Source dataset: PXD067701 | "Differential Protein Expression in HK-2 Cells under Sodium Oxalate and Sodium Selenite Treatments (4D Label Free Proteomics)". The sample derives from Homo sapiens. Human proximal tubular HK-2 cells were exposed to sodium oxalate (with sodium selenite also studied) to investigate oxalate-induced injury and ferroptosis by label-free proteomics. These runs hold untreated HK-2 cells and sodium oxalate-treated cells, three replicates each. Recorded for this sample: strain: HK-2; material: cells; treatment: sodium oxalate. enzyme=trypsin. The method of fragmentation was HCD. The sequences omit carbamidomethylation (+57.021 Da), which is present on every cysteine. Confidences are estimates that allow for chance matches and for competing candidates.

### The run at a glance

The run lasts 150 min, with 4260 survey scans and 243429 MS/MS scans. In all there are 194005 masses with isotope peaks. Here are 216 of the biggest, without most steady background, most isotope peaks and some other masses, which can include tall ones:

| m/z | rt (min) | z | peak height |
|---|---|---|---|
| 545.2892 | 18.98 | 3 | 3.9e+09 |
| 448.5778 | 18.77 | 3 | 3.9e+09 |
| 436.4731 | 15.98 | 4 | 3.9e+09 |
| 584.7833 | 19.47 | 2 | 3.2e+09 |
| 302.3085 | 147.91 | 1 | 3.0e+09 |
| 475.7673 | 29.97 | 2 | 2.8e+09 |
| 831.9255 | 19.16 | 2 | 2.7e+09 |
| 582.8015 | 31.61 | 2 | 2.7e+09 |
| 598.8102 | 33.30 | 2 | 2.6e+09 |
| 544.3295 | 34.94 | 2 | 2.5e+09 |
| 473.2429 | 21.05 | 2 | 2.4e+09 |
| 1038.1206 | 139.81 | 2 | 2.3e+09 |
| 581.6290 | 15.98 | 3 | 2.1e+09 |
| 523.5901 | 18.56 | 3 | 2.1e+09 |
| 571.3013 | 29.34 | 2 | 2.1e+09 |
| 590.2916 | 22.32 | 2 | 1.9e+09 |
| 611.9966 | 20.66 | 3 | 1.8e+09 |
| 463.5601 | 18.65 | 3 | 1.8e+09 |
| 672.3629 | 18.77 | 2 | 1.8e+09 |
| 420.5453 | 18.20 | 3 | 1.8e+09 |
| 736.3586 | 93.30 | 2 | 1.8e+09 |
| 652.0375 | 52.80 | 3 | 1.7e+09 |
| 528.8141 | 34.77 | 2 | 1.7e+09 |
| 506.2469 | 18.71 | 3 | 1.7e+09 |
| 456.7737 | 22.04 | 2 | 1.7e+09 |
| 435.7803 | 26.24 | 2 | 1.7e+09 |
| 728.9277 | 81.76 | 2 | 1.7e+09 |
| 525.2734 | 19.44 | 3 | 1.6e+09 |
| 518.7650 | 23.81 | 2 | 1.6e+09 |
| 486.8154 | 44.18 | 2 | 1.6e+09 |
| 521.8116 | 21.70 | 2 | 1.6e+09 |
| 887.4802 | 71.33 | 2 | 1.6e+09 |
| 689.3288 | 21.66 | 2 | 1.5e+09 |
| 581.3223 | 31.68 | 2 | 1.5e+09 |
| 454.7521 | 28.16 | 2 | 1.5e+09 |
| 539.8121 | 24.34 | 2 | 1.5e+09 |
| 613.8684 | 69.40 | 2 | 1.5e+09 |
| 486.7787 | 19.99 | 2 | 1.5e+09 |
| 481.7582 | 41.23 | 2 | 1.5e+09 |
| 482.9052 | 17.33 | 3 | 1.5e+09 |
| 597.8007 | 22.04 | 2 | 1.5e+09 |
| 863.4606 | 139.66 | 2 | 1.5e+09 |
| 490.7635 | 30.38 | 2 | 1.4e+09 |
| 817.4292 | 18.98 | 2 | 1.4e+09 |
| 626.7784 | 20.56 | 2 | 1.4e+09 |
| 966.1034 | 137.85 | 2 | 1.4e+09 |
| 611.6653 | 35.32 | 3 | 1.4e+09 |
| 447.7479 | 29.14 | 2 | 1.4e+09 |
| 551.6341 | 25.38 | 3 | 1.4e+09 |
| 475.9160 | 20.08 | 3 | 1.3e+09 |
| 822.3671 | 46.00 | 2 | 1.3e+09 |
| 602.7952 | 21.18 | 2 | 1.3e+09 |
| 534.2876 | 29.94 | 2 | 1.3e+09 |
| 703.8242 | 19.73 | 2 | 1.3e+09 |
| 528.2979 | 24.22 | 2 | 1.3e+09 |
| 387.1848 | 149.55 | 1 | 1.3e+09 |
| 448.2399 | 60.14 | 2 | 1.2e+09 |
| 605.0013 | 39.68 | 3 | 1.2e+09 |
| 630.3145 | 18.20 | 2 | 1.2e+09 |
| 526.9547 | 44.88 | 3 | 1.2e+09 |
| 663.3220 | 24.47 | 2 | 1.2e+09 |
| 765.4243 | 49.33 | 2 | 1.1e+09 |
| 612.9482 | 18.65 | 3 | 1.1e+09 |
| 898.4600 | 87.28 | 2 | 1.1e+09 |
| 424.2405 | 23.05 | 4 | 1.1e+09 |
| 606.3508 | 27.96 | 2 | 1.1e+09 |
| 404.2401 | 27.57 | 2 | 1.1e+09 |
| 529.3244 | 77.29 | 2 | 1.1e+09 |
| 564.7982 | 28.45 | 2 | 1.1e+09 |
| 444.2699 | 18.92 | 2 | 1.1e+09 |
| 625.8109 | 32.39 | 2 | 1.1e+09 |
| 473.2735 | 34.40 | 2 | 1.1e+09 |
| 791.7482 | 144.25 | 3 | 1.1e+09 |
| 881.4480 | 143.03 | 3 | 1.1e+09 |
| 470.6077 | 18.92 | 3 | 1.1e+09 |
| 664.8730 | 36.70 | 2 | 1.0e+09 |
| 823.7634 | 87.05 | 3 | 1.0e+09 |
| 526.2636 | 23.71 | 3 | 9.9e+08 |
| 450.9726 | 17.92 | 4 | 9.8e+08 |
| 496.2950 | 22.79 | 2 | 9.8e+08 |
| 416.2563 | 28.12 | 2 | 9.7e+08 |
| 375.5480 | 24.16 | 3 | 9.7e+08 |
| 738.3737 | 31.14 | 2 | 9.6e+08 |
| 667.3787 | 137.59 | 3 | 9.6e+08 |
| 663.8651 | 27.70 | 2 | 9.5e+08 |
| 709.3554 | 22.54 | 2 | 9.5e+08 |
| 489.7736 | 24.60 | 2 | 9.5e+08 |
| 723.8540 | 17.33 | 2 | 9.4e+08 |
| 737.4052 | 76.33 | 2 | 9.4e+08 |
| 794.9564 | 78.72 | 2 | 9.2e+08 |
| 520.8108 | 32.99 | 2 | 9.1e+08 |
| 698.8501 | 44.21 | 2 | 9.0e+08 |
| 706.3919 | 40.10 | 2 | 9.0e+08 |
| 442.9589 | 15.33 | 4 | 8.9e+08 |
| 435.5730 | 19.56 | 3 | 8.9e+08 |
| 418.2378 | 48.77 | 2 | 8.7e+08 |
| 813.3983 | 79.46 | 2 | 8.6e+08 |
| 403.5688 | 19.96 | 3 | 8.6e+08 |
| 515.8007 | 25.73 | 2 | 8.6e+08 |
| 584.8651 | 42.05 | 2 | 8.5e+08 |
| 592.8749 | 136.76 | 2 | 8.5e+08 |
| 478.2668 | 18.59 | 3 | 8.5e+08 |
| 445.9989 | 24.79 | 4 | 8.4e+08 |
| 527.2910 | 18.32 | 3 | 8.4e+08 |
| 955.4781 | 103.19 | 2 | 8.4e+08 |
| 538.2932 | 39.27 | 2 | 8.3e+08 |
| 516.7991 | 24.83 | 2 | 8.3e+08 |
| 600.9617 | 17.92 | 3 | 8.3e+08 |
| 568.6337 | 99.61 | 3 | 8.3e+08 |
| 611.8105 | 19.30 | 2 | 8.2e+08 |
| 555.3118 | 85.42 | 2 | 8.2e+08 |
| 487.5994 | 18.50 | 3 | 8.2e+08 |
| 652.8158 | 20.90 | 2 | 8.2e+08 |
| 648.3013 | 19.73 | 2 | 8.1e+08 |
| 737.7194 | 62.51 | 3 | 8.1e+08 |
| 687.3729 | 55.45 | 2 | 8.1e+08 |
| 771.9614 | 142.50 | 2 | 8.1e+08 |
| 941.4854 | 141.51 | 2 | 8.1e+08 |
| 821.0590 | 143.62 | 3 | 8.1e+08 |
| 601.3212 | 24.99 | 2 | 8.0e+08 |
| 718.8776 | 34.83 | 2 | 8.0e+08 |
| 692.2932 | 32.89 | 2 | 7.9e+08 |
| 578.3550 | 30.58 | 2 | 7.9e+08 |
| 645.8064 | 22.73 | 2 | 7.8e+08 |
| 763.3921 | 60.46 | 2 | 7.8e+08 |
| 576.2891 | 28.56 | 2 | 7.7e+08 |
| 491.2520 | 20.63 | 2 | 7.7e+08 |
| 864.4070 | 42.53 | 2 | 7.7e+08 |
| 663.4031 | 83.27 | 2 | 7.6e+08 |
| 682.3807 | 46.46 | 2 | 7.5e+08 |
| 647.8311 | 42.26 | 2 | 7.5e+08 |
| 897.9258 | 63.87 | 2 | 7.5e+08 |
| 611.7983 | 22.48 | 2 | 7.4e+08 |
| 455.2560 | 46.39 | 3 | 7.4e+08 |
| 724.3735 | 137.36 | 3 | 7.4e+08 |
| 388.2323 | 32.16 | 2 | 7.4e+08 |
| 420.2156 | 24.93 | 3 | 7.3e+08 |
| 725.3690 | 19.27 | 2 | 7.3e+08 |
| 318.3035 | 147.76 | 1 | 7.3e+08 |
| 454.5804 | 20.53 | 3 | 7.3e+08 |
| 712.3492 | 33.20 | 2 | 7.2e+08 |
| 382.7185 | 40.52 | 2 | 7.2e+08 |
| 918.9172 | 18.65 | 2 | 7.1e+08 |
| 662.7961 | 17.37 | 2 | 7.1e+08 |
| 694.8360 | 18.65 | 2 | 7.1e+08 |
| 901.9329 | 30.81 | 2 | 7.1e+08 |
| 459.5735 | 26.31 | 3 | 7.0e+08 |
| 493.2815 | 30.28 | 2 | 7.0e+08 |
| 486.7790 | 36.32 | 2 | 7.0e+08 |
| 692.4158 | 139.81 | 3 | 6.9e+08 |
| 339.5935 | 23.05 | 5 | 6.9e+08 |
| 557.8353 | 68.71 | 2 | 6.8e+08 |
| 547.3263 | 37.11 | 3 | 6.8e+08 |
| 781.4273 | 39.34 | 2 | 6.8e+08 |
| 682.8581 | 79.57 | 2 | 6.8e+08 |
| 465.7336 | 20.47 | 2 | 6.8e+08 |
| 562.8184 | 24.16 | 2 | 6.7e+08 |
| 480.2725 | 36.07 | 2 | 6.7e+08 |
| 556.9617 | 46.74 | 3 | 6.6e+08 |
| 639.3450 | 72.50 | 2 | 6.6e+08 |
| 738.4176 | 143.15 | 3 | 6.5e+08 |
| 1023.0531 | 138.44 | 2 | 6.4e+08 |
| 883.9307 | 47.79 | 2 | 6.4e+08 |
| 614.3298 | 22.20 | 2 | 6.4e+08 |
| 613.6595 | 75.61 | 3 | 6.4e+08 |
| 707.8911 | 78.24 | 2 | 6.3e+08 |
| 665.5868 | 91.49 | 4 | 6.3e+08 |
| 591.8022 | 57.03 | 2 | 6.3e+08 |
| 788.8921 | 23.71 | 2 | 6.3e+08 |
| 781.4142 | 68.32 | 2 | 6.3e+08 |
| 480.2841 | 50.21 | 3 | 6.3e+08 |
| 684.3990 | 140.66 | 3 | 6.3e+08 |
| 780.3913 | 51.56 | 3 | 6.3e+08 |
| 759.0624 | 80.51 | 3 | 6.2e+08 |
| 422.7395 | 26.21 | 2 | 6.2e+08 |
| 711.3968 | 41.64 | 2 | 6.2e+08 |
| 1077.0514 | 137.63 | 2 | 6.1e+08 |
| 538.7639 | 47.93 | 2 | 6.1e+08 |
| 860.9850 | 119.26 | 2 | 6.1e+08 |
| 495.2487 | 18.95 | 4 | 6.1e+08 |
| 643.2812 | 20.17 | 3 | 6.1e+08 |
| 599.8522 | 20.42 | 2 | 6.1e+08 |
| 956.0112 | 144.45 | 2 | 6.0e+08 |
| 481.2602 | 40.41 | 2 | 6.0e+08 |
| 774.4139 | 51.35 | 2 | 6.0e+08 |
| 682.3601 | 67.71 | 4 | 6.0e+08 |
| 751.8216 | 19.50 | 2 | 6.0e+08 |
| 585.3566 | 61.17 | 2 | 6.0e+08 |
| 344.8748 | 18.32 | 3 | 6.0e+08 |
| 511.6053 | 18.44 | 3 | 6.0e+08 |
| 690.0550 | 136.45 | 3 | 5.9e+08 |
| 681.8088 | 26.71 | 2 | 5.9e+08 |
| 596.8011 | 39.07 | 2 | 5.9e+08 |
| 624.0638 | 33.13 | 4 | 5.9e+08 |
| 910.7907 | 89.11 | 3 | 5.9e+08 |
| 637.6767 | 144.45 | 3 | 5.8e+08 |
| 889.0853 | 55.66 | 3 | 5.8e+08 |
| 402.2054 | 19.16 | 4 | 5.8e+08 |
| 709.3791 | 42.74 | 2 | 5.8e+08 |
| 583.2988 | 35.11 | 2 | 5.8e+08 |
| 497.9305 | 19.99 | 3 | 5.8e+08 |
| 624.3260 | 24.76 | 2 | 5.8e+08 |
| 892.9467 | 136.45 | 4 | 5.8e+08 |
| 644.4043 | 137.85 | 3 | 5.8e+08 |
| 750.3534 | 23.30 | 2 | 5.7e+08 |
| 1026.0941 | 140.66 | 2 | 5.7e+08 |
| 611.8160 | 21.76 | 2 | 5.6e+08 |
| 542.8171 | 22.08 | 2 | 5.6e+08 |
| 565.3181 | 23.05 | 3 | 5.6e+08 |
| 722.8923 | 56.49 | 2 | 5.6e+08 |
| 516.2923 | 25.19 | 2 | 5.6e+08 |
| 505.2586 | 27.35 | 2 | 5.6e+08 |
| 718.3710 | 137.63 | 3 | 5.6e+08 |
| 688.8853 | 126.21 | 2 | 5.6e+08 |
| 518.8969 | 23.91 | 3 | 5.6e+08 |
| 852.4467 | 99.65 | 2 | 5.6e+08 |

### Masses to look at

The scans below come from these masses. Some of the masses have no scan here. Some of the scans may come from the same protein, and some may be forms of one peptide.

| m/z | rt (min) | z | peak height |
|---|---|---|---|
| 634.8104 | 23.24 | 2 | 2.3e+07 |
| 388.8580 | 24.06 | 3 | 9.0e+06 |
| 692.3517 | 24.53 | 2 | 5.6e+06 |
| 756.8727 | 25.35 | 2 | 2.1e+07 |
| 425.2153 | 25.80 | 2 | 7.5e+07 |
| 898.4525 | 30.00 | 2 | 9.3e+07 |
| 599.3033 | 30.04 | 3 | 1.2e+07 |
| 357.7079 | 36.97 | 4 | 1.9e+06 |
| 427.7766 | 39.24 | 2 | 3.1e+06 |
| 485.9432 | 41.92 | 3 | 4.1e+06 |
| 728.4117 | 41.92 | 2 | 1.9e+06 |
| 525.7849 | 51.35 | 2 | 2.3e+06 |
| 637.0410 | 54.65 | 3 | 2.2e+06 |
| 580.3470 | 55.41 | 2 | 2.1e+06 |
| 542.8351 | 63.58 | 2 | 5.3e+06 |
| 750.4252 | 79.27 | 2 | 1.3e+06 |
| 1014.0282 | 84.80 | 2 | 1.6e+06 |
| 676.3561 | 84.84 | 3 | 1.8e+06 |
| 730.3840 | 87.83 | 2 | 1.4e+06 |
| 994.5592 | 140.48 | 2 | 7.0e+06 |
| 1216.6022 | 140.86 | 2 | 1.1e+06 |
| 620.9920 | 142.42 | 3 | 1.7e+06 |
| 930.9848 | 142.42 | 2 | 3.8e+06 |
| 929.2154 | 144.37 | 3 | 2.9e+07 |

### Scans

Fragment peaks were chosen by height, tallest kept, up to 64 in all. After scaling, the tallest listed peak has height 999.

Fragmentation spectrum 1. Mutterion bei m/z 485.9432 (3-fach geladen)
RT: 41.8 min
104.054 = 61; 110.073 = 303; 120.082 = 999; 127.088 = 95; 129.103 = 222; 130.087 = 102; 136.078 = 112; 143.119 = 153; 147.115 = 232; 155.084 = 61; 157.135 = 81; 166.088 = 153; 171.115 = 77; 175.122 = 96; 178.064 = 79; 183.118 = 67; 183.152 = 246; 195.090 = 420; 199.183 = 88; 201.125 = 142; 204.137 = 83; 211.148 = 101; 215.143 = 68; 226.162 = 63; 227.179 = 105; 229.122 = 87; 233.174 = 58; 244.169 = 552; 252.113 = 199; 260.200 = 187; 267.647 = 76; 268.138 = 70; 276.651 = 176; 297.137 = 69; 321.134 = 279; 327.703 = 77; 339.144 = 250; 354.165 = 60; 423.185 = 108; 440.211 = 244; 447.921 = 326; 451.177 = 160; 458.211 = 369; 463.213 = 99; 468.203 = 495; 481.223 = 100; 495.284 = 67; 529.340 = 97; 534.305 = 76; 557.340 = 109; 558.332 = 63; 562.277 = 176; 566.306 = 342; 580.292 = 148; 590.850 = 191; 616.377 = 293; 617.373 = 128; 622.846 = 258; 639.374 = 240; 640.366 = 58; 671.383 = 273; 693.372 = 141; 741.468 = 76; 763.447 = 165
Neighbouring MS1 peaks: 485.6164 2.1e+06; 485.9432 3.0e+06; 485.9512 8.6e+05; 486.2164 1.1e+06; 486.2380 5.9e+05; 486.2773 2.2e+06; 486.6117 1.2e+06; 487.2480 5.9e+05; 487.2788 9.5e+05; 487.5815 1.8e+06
Top hit: GGHQTVLFSATLPK [confident]
Fragment annotation:
147.115: y1 +K
244.169: y2 +P
529.340: y5 +ATL
616.377: y6 +S
763.447: y7 +F
252.113: b3 +GGH
481.223: b5 +QT
580.292: b6 +V
693.372: b7 +L
129.103: y1-H2O
130.087: y1-NH3
463.213: b5-H2O
562.277: b6-H2O
110.073: immonium H
120.082: immonium F

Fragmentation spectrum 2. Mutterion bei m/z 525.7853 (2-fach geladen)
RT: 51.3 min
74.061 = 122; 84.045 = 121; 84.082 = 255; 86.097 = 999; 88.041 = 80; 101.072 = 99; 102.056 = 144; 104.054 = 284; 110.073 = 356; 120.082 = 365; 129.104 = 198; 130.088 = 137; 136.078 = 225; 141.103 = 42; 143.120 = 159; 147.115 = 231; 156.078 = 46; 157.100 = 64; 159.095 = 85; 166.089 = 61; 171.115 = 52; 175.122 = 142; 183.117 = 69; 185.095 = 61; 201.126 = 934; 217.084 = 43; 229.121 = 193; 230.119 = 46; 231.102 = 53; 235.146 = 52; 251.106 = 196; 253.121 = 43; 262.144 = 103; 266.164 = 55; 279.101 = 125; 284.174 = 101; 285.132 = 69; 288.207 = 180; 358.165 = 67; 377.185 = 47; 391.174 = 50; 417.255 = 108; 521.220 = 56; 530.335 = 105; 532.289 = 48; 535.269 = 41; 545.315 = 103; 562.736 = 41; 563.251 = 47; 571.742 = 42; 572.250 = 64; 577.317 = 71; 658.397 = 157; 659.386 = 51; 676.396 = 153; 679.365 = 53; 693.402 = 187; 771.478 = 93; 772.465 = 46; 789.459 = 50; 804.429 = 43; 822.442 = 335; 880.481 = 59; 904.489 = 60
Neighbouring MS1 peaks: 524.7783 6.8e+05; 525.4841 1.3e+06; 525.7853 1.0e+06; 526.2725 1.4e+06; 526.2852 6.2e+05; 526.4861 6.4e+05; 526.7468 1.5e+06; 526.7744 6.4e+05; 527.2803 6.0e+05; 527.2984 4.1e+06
Top hit: DIEYIEIR [confident]
Fragment annotation:
175.122: y1 +R
288.207: y2 +I
417.255: y3 +E
530.335: y4 +I
693.402: y5 +Y
822.442: y6 +E
229.121: b2 +DI
358.165: b3 +E
804.429: y6-H2O
88.041: a1
201.126: a2
84.045: immonium E-H2O
86.097: immonium L/I
102.056: immonium E
136.078: immonium Y

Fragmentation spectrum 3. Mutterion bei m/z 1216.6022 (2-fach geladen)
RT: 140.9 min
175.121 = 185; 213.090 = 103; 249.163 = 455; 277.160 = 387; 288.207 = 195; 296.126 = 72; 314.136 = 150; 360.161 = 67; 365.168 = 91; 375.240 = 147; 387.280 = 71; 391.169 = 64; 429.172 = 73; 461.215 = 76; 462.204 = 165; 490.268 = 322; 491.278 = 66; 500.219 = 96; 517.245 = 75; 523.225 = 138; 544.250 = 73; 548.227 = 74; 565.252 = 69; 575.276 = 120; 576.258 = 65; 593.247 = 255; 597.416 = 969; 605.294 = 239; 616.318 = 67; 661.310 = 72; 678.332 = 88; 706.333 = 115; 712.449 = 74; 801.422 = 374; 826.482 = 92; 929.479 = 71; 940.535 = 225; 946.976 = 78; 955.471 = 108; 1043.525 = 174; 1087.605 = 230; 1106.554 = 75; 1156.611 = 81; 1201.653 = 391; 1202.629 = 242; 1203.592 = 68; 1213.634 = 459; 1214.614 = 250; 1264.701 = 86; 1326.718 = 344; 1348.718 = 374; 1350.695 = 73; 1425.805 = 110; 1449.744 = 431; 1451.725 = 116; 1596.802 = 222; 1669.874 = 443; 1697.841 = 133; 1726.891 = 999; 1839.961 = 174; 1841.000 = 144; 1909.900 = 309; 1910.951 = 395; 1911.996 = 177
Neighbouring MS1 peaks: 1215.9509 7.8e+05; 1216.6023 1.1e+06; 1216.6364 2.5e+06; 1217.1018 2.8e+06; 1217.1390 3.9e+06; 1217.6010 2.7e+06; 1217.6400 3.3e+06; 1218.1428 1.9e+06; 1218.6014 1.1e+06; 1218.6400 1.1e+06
Top hit: YLMDPDTFTFNFNNDPLVLR [confident]
Fragment annotation:
175.121: y1 +R
288.207: y2 +L
387.280: y3 +V
597.416: y5 +PL
712.449: y6 +D
826.482: y7 +N
940.535: y8 +N
1087.605: y9 +F
1201.653: y10 +N
1348.718: y11 +F
1449.744: y12 +T
1596.802: y13 +F
1697.841: y14 +T
955.471: y16++ +PD
277.160: b2 +YL
523.225: b4 +MD
946.976: y16-NH3++
249.163: a2
296.126: int(PDT-H2O)
314.136: int(PDT)
360.161: int(LMD)

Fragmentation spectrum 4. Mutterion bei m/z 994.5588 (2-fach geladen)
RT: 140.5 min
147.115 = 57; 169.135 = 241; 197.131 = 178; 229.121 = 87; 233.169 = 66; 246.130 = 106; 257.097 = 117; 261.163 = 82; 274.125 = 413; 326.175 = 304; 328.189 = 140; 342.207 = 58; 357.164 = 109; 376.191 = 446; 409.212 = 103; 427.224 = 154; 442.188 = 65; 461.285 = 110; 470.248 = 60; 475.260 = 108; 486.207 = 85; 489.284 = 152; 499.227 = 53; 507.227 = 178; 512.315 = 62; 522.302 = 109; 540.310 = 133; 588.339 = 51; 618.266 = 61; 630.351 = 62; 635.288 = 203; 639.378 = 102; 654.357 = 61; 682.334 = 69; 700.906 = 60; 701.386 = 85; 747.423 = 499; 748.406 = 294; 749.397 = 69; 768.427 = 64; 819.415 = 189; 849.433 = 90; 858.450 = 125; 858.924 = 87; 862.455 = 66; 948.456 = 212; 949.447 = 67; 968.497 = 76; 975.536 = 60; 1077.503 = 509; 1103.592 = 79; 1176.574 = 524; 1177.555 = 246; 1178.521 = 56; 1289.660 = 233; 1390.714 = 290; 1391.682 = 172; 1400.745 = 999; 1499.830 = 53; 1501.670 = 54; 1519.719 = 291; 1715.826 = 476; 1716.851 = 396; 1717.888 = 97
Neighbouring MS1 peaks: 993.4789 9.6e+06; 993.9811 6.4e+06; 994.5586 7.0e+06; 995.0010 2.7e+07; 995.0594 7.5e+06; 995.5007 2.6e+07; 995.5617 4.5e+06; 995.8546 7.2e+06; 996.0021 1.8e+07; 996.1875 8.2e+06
Top hit: FLDLVPSLQLDPAQIYR [confident]
Fragment annotation:
747.423: y6
862.455: y7 +D
975.536: y8 +L
1103.592: y9 +Q
1400.745: y12 +PSL
1499.830: y13 +V
261.163: b2 +FL
376.191: b3 +D
489.284: b4 +L
588.339: b5 +V
233.169: a2
326.175: int(LDP)
328.189: int(DLV)
342.207: int(LDL)
654.357: int(PSLQLD)
Further peaks fit a co-eluting peptide: ICPVETLVEEAIQCAEK, charge 2, m/z 995.00; its peaks: y1 147.115, b2 274.125, b4 470.248, y4 507.227, y5 635.288, y7 819.415, y8 948.456, y9 1077.503, y10 1176.574, y11 1289.660

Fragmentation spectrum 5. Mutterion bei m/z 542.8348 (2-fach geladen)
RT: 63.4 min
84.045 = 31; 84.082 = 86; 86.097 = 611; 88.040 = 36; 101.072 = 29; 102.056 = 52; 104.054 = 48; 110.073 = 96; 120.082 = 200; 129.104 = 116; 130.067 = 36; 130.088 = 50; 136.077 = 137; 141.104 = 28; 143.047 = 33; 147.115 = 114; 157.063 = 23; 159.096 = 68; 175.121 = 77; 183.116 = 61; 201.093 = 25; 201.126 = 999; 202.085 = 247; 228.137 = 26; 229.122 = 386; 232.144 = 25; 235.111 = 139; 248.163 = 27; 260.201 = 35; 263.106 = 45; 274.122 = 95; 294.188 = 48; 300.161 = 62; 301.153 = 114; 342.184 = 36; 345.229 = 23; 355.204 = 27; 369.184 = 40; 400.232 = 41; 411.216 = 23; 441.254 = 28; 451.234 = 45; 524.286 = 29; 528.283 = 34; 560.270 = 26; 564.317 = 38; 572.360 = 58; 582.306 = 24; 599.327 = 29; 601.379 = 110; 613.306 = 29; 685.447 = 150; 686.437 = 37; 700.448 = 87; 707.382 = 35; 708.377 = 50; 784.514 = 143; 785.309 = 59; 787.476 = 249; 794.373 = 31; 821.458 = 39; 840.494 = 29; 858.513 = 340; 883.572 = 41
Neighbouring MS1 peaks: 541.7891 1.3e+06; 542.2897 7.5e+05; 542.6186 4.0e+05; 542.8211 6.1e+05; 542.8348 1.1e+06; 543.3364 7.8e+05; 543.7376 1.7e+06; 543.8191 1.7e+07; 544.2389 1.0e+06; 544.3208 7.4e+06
Top hit: SNVVINLIGR [confident]
Fragment annotation:
175.121: y1 +R
232.144: y2 +G
345.229: y3 +I
572.360: y5 +NL
685.447: y6 +I
784.514: y7 +V
883.572: y8 +V
202.085: b2 +SN
301.153: b3 +V
86.097: immonium L/I

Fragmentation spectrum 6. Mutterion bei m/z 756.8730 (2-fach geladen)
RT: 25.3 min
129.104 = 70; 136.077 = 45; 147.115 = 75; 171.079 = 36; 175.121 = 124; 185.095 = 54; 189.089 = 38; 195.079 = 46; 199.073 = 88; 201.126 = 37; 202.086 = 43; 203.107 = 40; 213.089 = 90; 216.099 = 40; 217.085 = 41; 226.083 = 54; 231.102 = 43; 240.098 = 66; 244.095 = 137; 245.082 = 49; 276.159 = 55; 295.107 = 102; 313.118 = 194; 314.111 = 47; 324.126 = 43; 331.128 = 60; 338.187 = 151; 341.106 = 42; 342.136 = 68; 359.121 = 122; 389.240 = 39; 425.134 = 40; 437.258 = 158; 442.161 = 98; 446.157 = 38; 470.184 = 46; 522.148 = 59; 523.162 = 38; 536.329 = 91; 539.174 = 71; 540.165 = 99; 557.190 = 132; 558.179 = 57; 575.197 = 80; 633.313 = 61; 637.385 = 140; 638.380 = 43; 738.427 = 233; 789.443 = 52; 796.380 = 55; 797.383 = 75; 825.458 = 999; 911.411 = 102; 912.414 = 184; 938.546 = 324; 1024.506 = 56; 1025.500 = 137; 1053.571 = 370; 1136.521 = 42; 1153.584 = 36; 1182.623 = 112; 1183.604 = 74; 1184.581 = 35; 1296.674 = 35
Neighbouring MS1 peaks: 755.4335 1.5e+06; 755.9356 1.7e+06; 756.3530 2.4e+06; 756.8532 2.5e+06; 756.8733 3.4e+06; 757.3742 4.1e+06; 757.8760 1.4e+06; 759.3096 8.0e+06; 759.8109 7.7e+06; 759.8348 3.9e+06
Top hit: ESNEDISTTVVYR [confident]
Fragment annotation:
175.121: y1 +R
338.187: y2 +Y
437.258: y3 +V
536.329: y4 +V
637.385: y5 +T
738.427: y6 +T
825.458: y7 +S
938.546: y8 +I
1053.571: y9 +D
1182.623: y10 +E
1296.674: y11 +N
217.085: b2 +ES
331.128: b3 +N
575.197: b5 +ED
199.073: b2-H2O
313.118: b3-H2O
442.161: b4-H2O
557.190: b5-H2O
558.179: b5-NH3
189.089: a2
185.095: int(TT-H2O)
201.126: int(IS)
202.086: int(SN)
203.107: int(TT)
216.099: int(NE-CO)
226.083: int(NE-H2O)
244.095: int(NE)
245.082: int(ED)
446.157: int(SNED)
136.077: immonium Y

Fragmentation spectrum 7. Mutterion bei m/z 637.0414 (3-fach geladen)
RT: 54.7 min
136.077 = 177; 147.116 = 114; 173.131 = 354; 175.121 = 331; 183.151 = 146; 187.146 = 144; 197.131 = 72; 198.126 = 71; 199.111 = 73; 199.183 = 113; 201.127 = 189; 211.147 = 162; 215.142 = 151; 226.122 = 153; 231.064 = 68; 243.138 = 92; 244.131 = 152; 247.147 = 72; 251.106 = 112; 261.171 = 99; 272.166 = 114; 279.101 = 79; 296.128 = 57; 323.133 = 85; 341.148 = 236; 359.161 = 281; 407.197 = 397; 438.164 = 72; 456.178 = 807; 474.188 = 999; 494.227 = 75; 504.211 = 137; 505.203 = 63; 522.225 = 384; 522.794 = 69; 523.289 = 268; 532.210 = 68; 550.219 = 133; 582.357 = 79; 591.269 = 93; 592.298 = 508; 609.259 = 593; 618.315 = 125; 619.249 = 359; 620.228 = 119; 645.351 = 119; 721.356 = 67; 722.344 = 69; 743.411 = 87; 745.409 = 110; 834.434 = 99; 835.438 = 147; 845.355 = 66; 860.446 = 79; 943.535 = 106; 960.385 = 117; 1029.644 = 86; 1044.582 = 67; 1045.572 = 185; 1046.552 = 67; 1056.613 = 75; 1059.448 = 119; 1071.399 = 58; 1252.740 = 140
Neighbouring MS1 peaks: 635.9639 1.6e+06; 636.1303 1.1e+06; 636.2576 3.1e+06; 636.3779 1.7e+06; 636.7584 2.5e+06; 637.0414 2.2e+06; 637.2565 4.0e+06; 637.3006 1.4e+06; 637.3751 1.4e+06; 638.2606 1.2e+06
Top hit: SIAIGSQPVLTVGTTHISK [fairly confident]
Fragment annotation:
147.116: y1 +K
743.411: y7
943.535: y9 +TV
1056.613: y10 +L
1252.740: y12 +PV
201.127: b2 +SI
272.166: b3 +A
173.131: a2

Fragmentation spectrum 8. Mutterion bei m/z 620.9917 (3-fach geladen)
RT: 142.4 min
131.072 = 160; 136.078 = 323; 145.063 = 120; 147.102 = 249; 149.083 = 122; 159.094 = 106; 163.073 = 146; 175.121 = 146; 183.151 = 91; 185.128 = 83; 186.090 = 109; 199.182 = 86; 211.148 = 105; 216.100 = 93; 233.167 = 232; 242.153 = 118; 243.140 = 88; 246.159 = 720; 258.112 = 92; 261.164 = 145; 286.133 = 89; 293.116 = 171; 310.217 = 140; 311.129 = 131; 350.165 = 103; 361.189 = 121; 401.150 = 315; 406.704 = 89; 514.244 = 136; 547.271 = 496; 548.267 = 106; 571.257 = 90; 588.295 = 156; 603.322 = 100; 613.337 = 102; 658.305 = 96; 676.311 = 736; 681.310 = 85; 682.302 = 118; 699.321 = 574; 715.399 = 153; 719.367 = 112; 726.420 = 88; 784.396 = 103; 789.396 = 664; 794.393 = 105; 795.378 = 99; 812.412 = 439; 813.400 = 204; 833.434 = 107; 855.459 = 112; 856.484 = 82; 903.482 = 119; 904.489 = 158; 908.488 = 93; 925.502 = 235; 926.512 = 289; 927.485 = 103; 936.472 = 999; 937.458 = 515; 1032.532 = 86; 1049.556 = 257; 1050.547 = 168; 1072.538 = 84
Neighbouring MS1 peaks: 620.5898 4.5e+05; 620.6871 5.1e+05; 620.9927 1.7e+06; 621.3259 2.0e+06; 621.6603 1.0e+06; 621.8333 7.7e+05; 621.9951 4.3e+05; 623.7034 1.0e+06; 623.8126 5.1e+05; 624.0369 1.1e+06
Top hit: PMGDLGQLLFLEWDAR [confident]
Fragment annotation:
175.121: y1 +R
246.159: y2 +A
361.189: y3 +D
547.271: y4 +W
676.311: y5 +E
789.396: y6 +L
936.472: y7 +F
1049.556: y8 +L
401.150: b4
514.244: b5 +L
571.257: b6 +G
699.321: b7 +Q
812.412: b8 +L
925.502: b9 +L
658.305: y5-H2O
1032.532: y8-NH3
681.310: b7-H2O
682.302: b7-NH3
794.393: b8-H2O
795.378: b8-NH3
186.090: int(GQ)
233.167: int(LF-CO)
242.153: int(QL)
261.164: int(LF)
159.094: immonium W

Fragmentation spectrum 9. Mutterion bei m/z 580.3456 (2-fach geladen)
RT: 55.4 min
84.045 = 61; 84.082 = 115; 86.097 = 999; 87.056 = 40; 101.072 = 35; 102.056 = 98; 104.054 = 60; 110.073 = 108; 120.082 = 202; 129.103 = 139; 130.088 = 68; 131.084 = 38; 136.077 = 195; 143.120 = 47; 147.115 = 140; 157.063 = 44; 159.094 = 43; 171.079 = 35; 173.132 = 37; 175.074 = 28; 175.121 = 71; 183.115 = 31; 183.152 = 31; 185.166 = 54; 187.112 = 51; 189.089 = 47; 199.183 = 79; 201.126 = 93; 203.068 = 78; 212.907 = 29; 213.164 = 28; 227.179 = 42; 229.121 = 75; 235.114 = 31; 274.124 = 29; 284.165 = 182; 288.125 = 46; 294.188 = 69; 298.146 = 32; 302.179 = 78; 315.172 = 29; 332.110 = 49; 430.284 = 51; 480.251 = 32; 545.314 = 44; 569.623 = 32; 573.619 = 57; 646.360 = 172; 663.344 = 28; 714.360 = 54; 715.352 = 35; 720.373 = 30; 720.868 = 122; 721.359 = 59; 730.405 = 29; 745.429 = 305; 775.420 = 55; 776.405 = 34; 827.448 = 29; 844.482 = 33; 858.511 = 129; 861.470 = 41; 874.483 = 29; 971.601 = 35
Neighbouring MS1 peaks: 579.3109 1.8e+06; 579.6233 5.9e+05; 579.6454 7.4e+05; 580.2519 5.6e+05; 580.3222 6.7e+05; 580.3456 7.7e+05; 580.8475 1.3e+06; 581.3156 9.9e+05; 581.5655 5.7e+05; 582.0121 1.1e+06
Top hit: STLIVTDLAAR [confident]
Fragment annotation:
175.121: y1 +R
430.284: y4 +LAA
545.314: y5 +D
646.360: y6 +T
745.429: y7 +V
858.511: y8 +I
971.601: y9 +L
189.089: b2 +ST
302.179: b3 +L
730.405: b7
315.172: y6-NH3++
171.079: b2-H2O
284.165: b3-H2O
173.132: int(VT-CO)
183.115: int(VT-H2O)
185.166: int(IV-CO)
199.183: int(LI-CO)
201.126: int(VT)
213.164: int(IV)
227.179: int(LI)
229.121: int(DL)
86.097: immonium L/I

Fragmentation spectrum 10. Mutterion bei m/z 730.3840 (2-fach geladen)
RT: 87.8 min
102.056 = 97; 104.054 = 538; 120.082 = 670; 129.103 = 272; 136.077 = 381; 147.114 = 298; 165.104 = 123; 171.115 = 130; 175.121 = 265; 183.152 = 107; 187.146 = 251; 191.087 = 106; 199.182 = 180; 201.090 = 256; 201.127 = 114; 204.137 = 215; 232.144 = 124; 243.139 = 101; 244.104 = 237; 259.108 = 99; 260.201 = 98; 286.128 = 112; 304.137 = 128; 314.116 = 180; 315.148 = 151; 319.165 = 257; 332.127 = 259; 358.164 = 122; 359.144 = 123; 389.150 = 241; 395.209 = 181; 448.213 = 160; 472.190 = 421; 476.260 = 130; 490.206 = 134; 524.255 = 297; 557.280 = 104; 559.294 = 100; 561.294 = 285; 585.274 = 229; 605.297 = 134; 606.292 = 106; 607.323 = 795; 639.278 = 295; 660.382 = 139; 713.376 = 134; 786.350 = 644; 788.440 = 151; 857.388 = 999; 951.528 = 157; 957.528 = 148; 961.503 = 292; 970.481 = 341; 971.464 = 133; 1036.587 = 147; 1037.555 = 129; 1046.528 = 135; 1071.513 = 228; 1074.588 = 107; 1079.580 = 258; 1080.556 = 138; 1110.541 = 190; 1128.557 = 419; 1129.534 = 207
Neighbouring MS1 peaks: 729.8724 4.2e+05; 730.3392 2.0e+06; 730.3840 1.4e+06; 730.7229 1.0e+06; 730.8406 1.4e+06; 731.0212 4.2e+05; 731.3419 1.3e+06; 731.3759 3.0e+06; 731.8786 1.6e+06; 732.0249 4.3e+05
Top hit: none found

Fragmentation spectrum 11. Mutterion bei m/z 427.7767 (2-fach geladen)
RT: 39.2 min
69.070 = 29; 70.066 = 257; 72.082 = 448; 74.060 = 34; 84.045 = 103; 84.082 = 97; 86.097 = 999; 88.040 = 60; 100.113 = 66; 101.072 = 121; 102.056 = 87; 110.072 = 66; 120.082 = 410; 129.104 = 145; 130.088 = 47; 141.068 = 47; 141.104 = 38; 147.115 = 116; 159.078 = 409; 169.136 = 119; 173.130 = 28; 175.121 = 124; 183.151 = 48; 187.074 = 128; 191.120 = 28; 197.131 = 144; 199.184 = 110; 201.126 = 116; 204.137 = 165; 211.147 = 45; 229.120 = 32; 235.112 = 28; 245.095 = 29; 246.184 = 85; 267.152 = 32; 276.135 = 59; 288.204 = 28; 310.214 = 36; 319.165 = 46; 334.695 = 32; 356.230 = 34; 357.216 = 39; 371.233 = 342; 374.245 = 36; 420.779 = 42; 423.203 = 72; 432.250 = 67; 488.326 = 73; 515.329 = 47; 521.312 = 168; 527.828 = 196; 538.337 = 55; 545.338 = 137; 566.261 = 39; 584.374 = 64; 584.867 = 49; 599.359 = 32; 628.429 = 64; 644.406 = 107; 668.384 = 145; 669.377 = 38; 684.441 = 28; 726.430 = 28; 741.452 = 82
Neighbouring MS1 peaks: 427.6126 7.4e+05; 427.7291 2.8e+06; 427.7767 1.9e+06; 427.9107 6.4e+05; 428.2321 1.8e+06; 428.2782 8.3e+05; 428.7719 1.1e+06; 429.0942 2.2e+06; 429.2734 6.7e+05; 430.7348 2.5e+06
Top hit: IPVILDGK [confident]
Fragment annotation:
147.115: y1 +K
204.137: y2 +G
319.165: y3 +D
432.250: y4 +L
545.338: y5 +I
644.406: y6 +V
741.452: y7 +P
371.233: y7++
211.147: b2 +IP
310.214: b3 +V
129.104: y1-H2O
130.088: y1-NH3
183.151: a2
169.136: int(PV-CO)
197.131: int(PV)
201.126: int(LD-CO)
229.120: int(LD)
70.066: immonium P
72.082: immonium V
84.082: immonium K-NH3
86.097: immonium L/I
88.040: immonium D

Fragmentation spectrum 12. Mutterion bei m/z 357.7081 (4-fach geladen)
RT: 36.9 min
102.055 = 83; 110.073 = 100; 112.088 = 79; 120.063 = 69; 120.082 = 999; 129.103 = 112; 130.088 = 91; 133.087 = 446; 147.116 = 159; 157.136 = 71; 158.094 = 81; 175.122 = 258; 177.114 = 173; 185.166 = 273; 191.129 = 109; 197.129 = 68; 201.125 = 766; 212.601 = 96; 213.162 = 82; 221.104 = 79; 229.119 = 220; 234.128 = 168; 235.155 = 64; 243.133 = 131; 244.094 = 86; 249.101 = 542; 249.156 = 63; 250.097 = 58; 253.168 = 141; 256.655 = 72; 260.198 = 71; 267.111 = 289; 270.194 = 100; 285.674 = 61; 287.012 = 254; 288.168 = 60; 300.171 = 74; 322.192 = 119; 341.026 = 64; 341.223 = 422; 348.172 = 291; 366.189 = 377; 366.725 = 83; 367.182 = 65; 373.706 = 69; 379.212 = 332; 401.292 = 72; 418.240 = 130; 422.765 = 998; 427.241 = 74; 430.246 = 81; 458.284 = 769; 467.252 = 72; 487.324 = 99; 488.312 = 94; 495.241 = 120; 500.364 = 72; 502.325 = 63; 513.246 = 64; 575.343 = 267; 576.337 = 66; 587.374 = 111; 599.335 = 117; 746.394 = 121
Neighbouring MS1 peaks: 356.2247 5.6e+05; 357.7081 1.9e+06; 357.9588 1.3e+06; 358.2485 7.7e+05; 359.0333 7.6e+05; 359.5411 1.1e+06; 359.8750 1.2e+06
Top hit: EHVFALRPVGFR [confident]
Fragment annotation:
175.122: y1 +R
322.192: y2 +F
379.212: y3 +G
288.168: y5++ +PV
422.765: y7++ +LR
458.284: y8++ +A
267.111: b2 +EH
513.246: b4 +VF
427.241: b7++ +ALR
158.094: y1-NH3
249.101: b2-H2O
348.172: b3-H2O
495.241: b4-H2O
418.240: b7-H2O++
467.252: b8-NH3++
102.055: a1
197.129: int(PV)
270.194: int(LR)
110.073: immonium H
112.088: immonium R-NH3
120.082: immonium F

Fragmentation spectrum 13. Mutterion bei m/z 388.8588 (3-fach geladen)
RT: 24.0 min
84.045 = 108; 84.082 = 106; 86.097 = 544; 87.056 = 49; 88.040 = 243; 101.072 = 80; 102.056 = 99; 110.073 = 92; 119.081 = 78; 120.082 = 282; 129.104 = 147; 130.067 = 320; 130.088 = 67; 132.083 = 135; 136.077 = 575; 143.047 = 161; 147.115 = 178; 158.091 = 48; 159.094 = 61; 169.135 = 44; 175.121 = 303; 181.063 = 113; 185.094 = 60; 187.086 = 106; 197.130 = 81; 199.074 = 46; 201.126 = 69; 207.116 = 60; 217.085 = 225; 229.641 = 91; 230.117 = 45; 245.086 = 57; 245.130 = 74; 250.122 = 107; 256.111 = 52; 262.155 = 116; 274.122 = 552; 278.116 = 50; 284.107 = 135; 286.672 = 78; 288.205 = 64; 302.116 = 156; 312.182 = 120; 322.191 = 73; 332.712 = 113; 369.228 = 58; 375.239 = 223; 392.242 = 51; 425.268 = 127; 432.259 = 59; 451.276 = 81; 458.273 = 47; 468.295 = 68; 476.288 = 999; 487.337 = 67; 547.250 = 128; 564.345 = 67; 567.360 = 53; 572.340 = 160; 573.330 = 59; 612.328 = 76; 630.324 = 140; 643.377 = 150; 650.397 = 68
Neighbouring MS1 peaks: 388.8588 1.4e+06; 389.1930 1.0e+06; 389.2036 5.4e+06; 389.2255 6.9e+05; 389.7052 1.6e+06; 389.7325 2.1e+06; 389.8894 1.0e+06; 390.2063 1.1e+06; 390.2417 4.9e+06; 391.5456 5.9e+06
Top hit: DENYAFLHR [leaning]
Fragment annotation:
175.121: y1 +R
312.182: y2 +H
425.268: y3 +L
572.340: y4 +F
286.672: y4++
643.377: y5 +A
322.191: y5++
88.040: a1
217.085: a2
84.045: immonium E-H2O
86.097: immonium L/I
87.056: immonium N
102.056: immonium E
110.073: immonium H
120.082: immonium F
136.077: immonium Y

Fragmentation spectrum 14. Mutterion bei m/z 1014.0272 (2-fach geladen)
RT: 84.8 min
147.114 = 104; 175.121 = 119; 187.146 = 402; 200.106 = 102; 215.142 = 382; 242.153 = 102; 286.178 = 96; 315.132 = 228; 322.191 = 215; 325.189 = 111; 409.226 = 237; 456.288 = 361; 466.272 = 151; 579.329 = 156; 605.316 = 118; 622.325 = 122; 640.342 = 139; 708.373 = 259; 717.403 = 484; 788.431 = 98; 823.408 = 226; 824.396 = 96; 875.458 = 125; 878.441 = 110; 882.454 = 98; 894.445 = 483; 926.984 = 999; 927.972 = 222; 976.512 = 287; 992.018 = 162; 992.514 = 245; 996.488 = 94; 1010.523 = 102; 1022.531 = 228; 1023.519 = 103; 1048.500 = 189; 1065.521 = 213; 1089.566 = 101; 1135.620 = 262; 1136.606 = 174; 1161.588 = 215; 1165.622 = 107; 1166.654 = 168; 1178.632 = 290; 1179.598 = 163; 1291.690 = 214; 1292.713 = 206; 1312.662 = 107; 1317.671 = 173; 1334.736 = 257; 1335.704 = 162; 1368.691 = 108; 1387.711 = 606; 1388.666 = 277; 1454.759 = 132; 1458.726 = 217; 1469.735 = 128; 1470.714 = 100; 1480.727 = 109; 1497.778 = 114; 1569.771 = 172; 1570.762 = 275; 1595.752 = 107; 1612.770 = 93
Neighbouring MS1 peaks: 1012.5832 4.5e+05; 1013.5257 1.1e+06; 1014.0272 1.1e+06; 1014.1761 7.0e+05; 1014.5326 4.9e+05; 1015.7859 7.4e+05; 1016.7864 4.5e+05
Top hit: SSPPSIAPLALDSADLSEEK [fairly confident]
Fragment annotation:
147.114: y1 +K
605.316: y5
1387.711: y13
1458.726: y14 +A
878.441: y17++ +PSI
926.984: y18++ +P
640.342: b7
622.325: b7-H2O

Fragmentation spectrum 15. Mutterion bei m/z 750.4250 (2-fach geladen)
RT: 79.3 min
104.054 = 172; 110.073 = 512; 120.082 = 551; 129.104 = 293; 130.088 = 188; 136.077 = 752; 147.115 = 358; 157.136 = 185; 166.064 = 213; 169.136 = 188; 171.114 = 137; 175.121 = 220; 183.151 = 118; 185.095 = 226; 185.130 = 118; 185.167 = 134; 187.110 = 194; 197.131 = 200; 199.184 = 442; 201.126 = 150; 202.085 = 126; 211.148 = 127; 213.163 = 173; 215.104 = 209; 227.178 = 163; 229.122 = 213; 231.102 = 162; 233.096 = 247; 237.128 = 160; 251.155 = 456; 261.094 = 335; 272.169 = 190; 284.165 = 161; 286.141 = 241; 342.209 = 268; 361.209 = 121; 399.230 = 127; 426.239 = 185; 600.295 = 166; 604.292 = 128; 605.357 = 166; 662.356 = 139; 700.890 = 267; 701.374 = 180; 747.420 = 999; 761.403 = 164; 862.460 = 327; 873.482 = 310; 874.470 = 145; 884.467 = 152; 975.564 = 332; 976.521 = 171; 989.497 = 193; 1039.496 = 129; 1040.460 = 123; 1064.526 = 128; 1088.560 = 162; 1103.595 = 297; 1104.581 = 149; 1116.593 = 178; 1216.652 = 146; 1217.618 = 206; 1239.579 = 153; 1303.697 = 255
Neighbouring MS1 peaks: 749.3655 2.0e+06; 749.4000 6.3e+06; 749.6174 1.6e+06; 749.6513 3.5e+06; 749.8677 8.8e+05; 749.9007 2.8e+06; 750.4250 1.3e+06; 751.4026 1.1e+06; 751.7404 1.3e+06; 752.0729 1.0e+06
Compared with scan 4, this peptide measures about 488.27 Da lighter. Recurring here: that scan's y6, y7 and y9.
Top hit: VPSLQLDPAQIYR [confident]
Fragment annotation:
175.121: y1 +R
747.420: y6
862.460: y7 +D
1103.595: y9 +QL
1303.697: y11 +SL
700.890: y12++ +P
197.131: b2 +VP
284.165: b3 +S
169.136: a2
426.239: int(PSLQ)
136.077: immonium Y

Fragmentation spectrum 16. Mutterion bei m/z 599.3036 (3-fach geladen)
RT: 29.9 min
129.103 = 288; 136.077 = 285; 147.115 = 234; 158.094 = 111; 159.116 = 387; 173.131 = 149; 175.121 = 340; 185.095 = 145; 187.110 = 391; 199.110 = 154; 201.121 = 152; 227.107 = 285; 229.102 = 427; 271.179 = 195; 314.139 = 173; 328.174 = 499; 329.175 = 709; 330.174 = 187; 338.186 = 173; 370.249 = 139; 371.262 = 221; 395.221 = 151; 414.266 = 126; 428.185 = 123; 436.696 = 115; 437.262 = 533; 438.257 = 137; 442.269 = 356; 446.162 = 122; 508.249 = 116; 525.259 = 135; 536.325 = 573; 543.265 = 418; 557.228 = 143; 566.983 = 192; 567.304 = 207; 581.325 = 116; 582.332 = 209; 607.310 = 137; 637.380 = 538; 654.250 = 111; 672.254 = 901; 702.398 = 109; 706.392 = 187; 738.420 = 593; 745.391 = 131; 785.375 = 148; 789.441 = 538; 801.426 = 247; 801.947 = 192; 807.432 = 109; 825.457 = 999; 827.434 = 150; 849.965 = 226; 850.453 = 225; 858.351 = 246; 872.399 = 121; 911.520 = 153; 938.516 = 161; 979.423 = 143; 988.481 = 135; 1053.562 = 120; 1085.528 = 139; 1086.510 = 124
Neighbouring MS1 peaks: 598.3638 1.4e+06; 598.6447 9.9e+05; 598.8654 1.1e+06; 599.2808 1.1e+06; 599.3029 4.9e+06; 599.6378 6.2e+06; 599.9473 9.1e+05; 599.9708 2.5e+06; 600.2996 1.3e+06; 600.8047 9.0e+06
Compared with scan 6, this peptide measures about 283.16 Da heavier. Recurring here: scan 6's y1, y2, y3, y4, y5, y6, y7 and y9. Moved by the same mass: that scan's b5 to 858.351 (b8 here).
Top hit: VSPESNEDISTTVVYR [confident]
Fragment annotation:
175.121: y1 +R
338.186: y2 +Y
437.262: y3 +V
536.325: y4 +V
637.380: y5 +T
738.420: y6 +T
825.457: y7 +S
1053.562: y9 +DI
187.110: b2 +VS
858.351: b8
158.094: y1-NH3
807.432: y7-H2O
159.116: a2
314.139: int(SPE)
428.185: int(PESN)
557.228: int(PESNE)
672.254: int(PESNED)
136.077: immonium Y

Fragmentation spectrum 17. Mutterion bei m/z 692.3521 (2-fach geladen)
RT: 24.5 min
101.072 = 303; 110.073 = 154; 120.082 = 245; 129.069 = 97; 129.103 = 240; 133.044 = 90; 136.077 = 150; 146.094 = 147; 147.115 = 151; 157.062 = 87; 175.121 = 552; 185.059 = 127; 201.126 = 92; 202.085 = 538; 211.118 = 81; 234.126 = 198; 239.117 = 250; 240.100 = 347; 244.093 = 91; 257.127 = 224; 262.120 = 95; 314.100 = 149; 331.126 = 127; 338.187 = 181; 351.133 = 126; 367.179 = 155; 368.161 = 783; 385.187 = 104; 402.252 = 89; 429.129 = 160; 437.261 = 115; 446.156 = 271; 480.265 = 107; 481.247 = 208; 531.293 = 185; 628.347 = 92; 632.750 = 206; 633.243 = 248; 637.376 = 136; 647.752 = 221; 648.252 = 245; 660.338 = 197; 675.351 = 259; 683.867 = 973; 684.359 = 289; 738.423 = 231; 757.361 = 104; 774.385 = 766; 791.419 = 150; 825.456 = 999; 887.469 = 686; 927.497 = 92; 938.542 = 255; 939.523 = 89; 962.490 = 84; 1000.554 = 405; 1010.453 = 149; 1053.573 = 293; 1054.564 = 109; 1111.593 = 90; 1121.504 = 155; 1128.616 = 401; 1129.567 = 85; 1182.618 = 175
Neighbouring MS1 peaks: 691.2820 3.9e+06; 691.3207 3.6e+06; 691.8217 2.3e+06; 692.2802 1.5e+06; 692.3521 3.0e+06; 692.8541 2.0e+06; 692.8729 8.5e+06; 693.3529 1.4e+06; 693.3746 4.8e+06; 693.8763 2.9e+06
Against scan 6, this peptide measures about 129.04 Da lighter. Shared peaks include scan 6's y2, y3, y5, y6, y7, y8, y9 and y10. Shifted by that mass: that scan's b3 to 202.085 (b2 here), b5 to 446.156 (b4 here).
Top hit: SNEDISTTVVYR [confident]
Fragment annotation:
175.121: y1 +R
338.187: y2 +Y
437.261: y3 +V
637.376: y5 +TV
738.423: y6 +T
825.456: y7 +S
938.542: y8 +I
1053.573: y9 +D
1182.618: y10 +E
202.085: b2 +SN
331.126: b3 +E
446.156: b4 +D
185.059: b2-NH3
314.100: b3-NH3
429.129: b4-NH3
136.077: immonium Y

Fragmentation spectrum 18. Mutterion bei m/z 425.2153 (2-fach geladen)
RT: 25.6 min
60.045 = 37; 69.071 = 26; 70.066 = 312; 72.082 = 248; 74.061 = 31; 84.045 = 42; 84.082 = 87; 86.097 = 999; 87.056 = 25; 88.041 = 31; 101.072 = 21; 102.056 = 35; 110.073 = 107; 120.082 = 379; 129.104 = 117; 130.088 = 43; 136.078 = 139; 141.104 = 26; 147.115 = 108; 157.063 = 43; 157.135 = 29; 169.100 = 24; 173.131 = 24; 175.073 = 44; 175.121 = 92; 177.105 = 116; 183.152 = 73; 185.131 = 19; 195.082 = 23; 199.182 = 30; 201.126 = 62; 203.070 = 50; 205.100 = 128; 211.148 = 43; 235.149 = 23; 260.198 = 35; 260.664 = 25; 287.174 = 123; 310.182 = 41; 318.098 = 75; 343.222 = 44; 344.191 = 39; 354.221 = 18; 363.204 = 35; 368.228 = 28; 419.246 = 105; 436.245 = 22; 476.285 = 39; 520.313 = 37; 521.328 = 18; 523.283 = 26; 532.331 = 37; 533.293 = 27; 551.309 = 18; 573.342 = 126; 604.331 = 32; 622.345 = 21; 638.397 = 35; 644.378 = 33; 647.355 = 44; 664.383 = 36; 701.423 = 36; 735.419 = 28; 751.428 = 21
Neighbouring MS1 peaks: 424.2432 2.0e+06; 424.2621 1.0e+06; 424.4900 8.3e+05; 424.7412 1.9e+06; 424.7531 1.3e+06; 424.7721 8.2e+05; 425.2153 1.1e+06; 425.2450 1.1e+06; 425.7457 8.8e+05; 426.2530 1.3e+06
Top hit: not identified

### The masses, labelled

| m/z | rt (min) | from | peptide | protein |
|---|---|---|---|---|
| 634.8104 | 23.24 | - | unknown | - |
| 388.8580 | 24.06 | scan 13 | DENYAFLHR (uncertain) | APOBEC3B, if the peptide is right |
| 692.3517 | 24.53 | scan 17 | SNEDISTTVVYR | GLS |
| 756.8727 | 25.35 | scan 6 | ESNEDISTTVVYR | GLS |
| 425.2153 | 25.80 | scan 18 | unknown | - |
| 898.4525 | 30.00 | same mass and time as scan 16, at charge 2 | VSPESNEDISTTVVYR | GLS |
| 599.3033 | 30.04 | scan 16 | VSPESNEDISTTVVYR | GLS |
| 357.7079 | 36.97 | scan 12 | EHVFALRPVGFR | ITGB5 |
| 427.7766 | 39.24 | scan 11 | IPVILDGK | DDX54 |
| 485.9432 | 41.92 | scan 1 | GGHQTVLFSATLPK | DDX54 |
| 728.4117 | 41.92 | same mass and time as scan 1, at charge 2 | GGHQTVLFSATLPK | DDX54 |
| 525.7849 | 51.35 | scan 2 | DIEYIEIR | RAD50 |
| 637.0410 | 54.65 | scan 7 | SIAIGSQPVLTVGTTHISK | ERLEC1 |
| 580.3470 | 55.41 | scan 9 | STLIVTDLAAR | DDX54 |
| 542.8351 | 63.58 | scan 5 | SNVVINLIGR | NDUFA9 |
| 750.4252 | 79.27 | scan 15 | VPSLQLDPAQIYR | APOBEC3B (or a close relative) |
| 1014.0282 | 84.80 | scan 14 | SSPPSIAPLALDSADLSEEK | EIF2D |
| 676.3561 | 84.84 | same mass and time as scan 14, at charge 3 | SSPPSIAPLALDSADLSEEK | EIF2D |
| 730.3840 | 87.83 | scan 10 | unknown | - |
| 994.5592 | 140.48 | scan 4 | FLDLVPSLQLDPAQIYR | APOBEC3B (or a close relative) |
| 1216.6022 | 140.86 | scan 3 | YLMDPDTFTFNFNNDPLVLR | APOBEC3B |
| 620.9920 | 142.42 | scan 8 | PMGDLGQLLFLEWDAR | NDUFA9 |
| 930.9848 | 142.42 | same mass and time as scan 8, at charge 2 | PMGDLGQLLFLEWDAR | NDUFA9 |
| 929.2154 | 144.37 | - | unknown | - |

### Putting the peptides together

- Scans 1, 9 and 11: 3 peptides of ATP-dependent RNA helicase DDX54 (DDX54, Q8TDD1). These scans cover residues 127-134, 270-283 and 390-400 of its 881 residues.
- Scans 3, 4 and 15: 3 peptides of DNA dC->dU-editing enzyme APOBEC-3B (APOBEC3B, Q9UH17). These scans cover residues 191-210 and 258-274 of its 382 residues. 2 of the peptides could also come from a close relative. Scan 13 may belong here too.
- Scans 5 and 8: 2 peptides of NADH dehydrogenase [ubiquinone] 1 alpha subcomplex subunit 9, mitochondrial (NDUFA9, Q16795). These scans cover residues 96-111 and 123-132 of its 377 residues.
- Scans 6, 16 and 17: 3 peptides of Isoform 3 of Glutaminase kidney isoform, mitochondrial (GLS, O94925-3). These scans cover residues 575-590 of its 598 residues.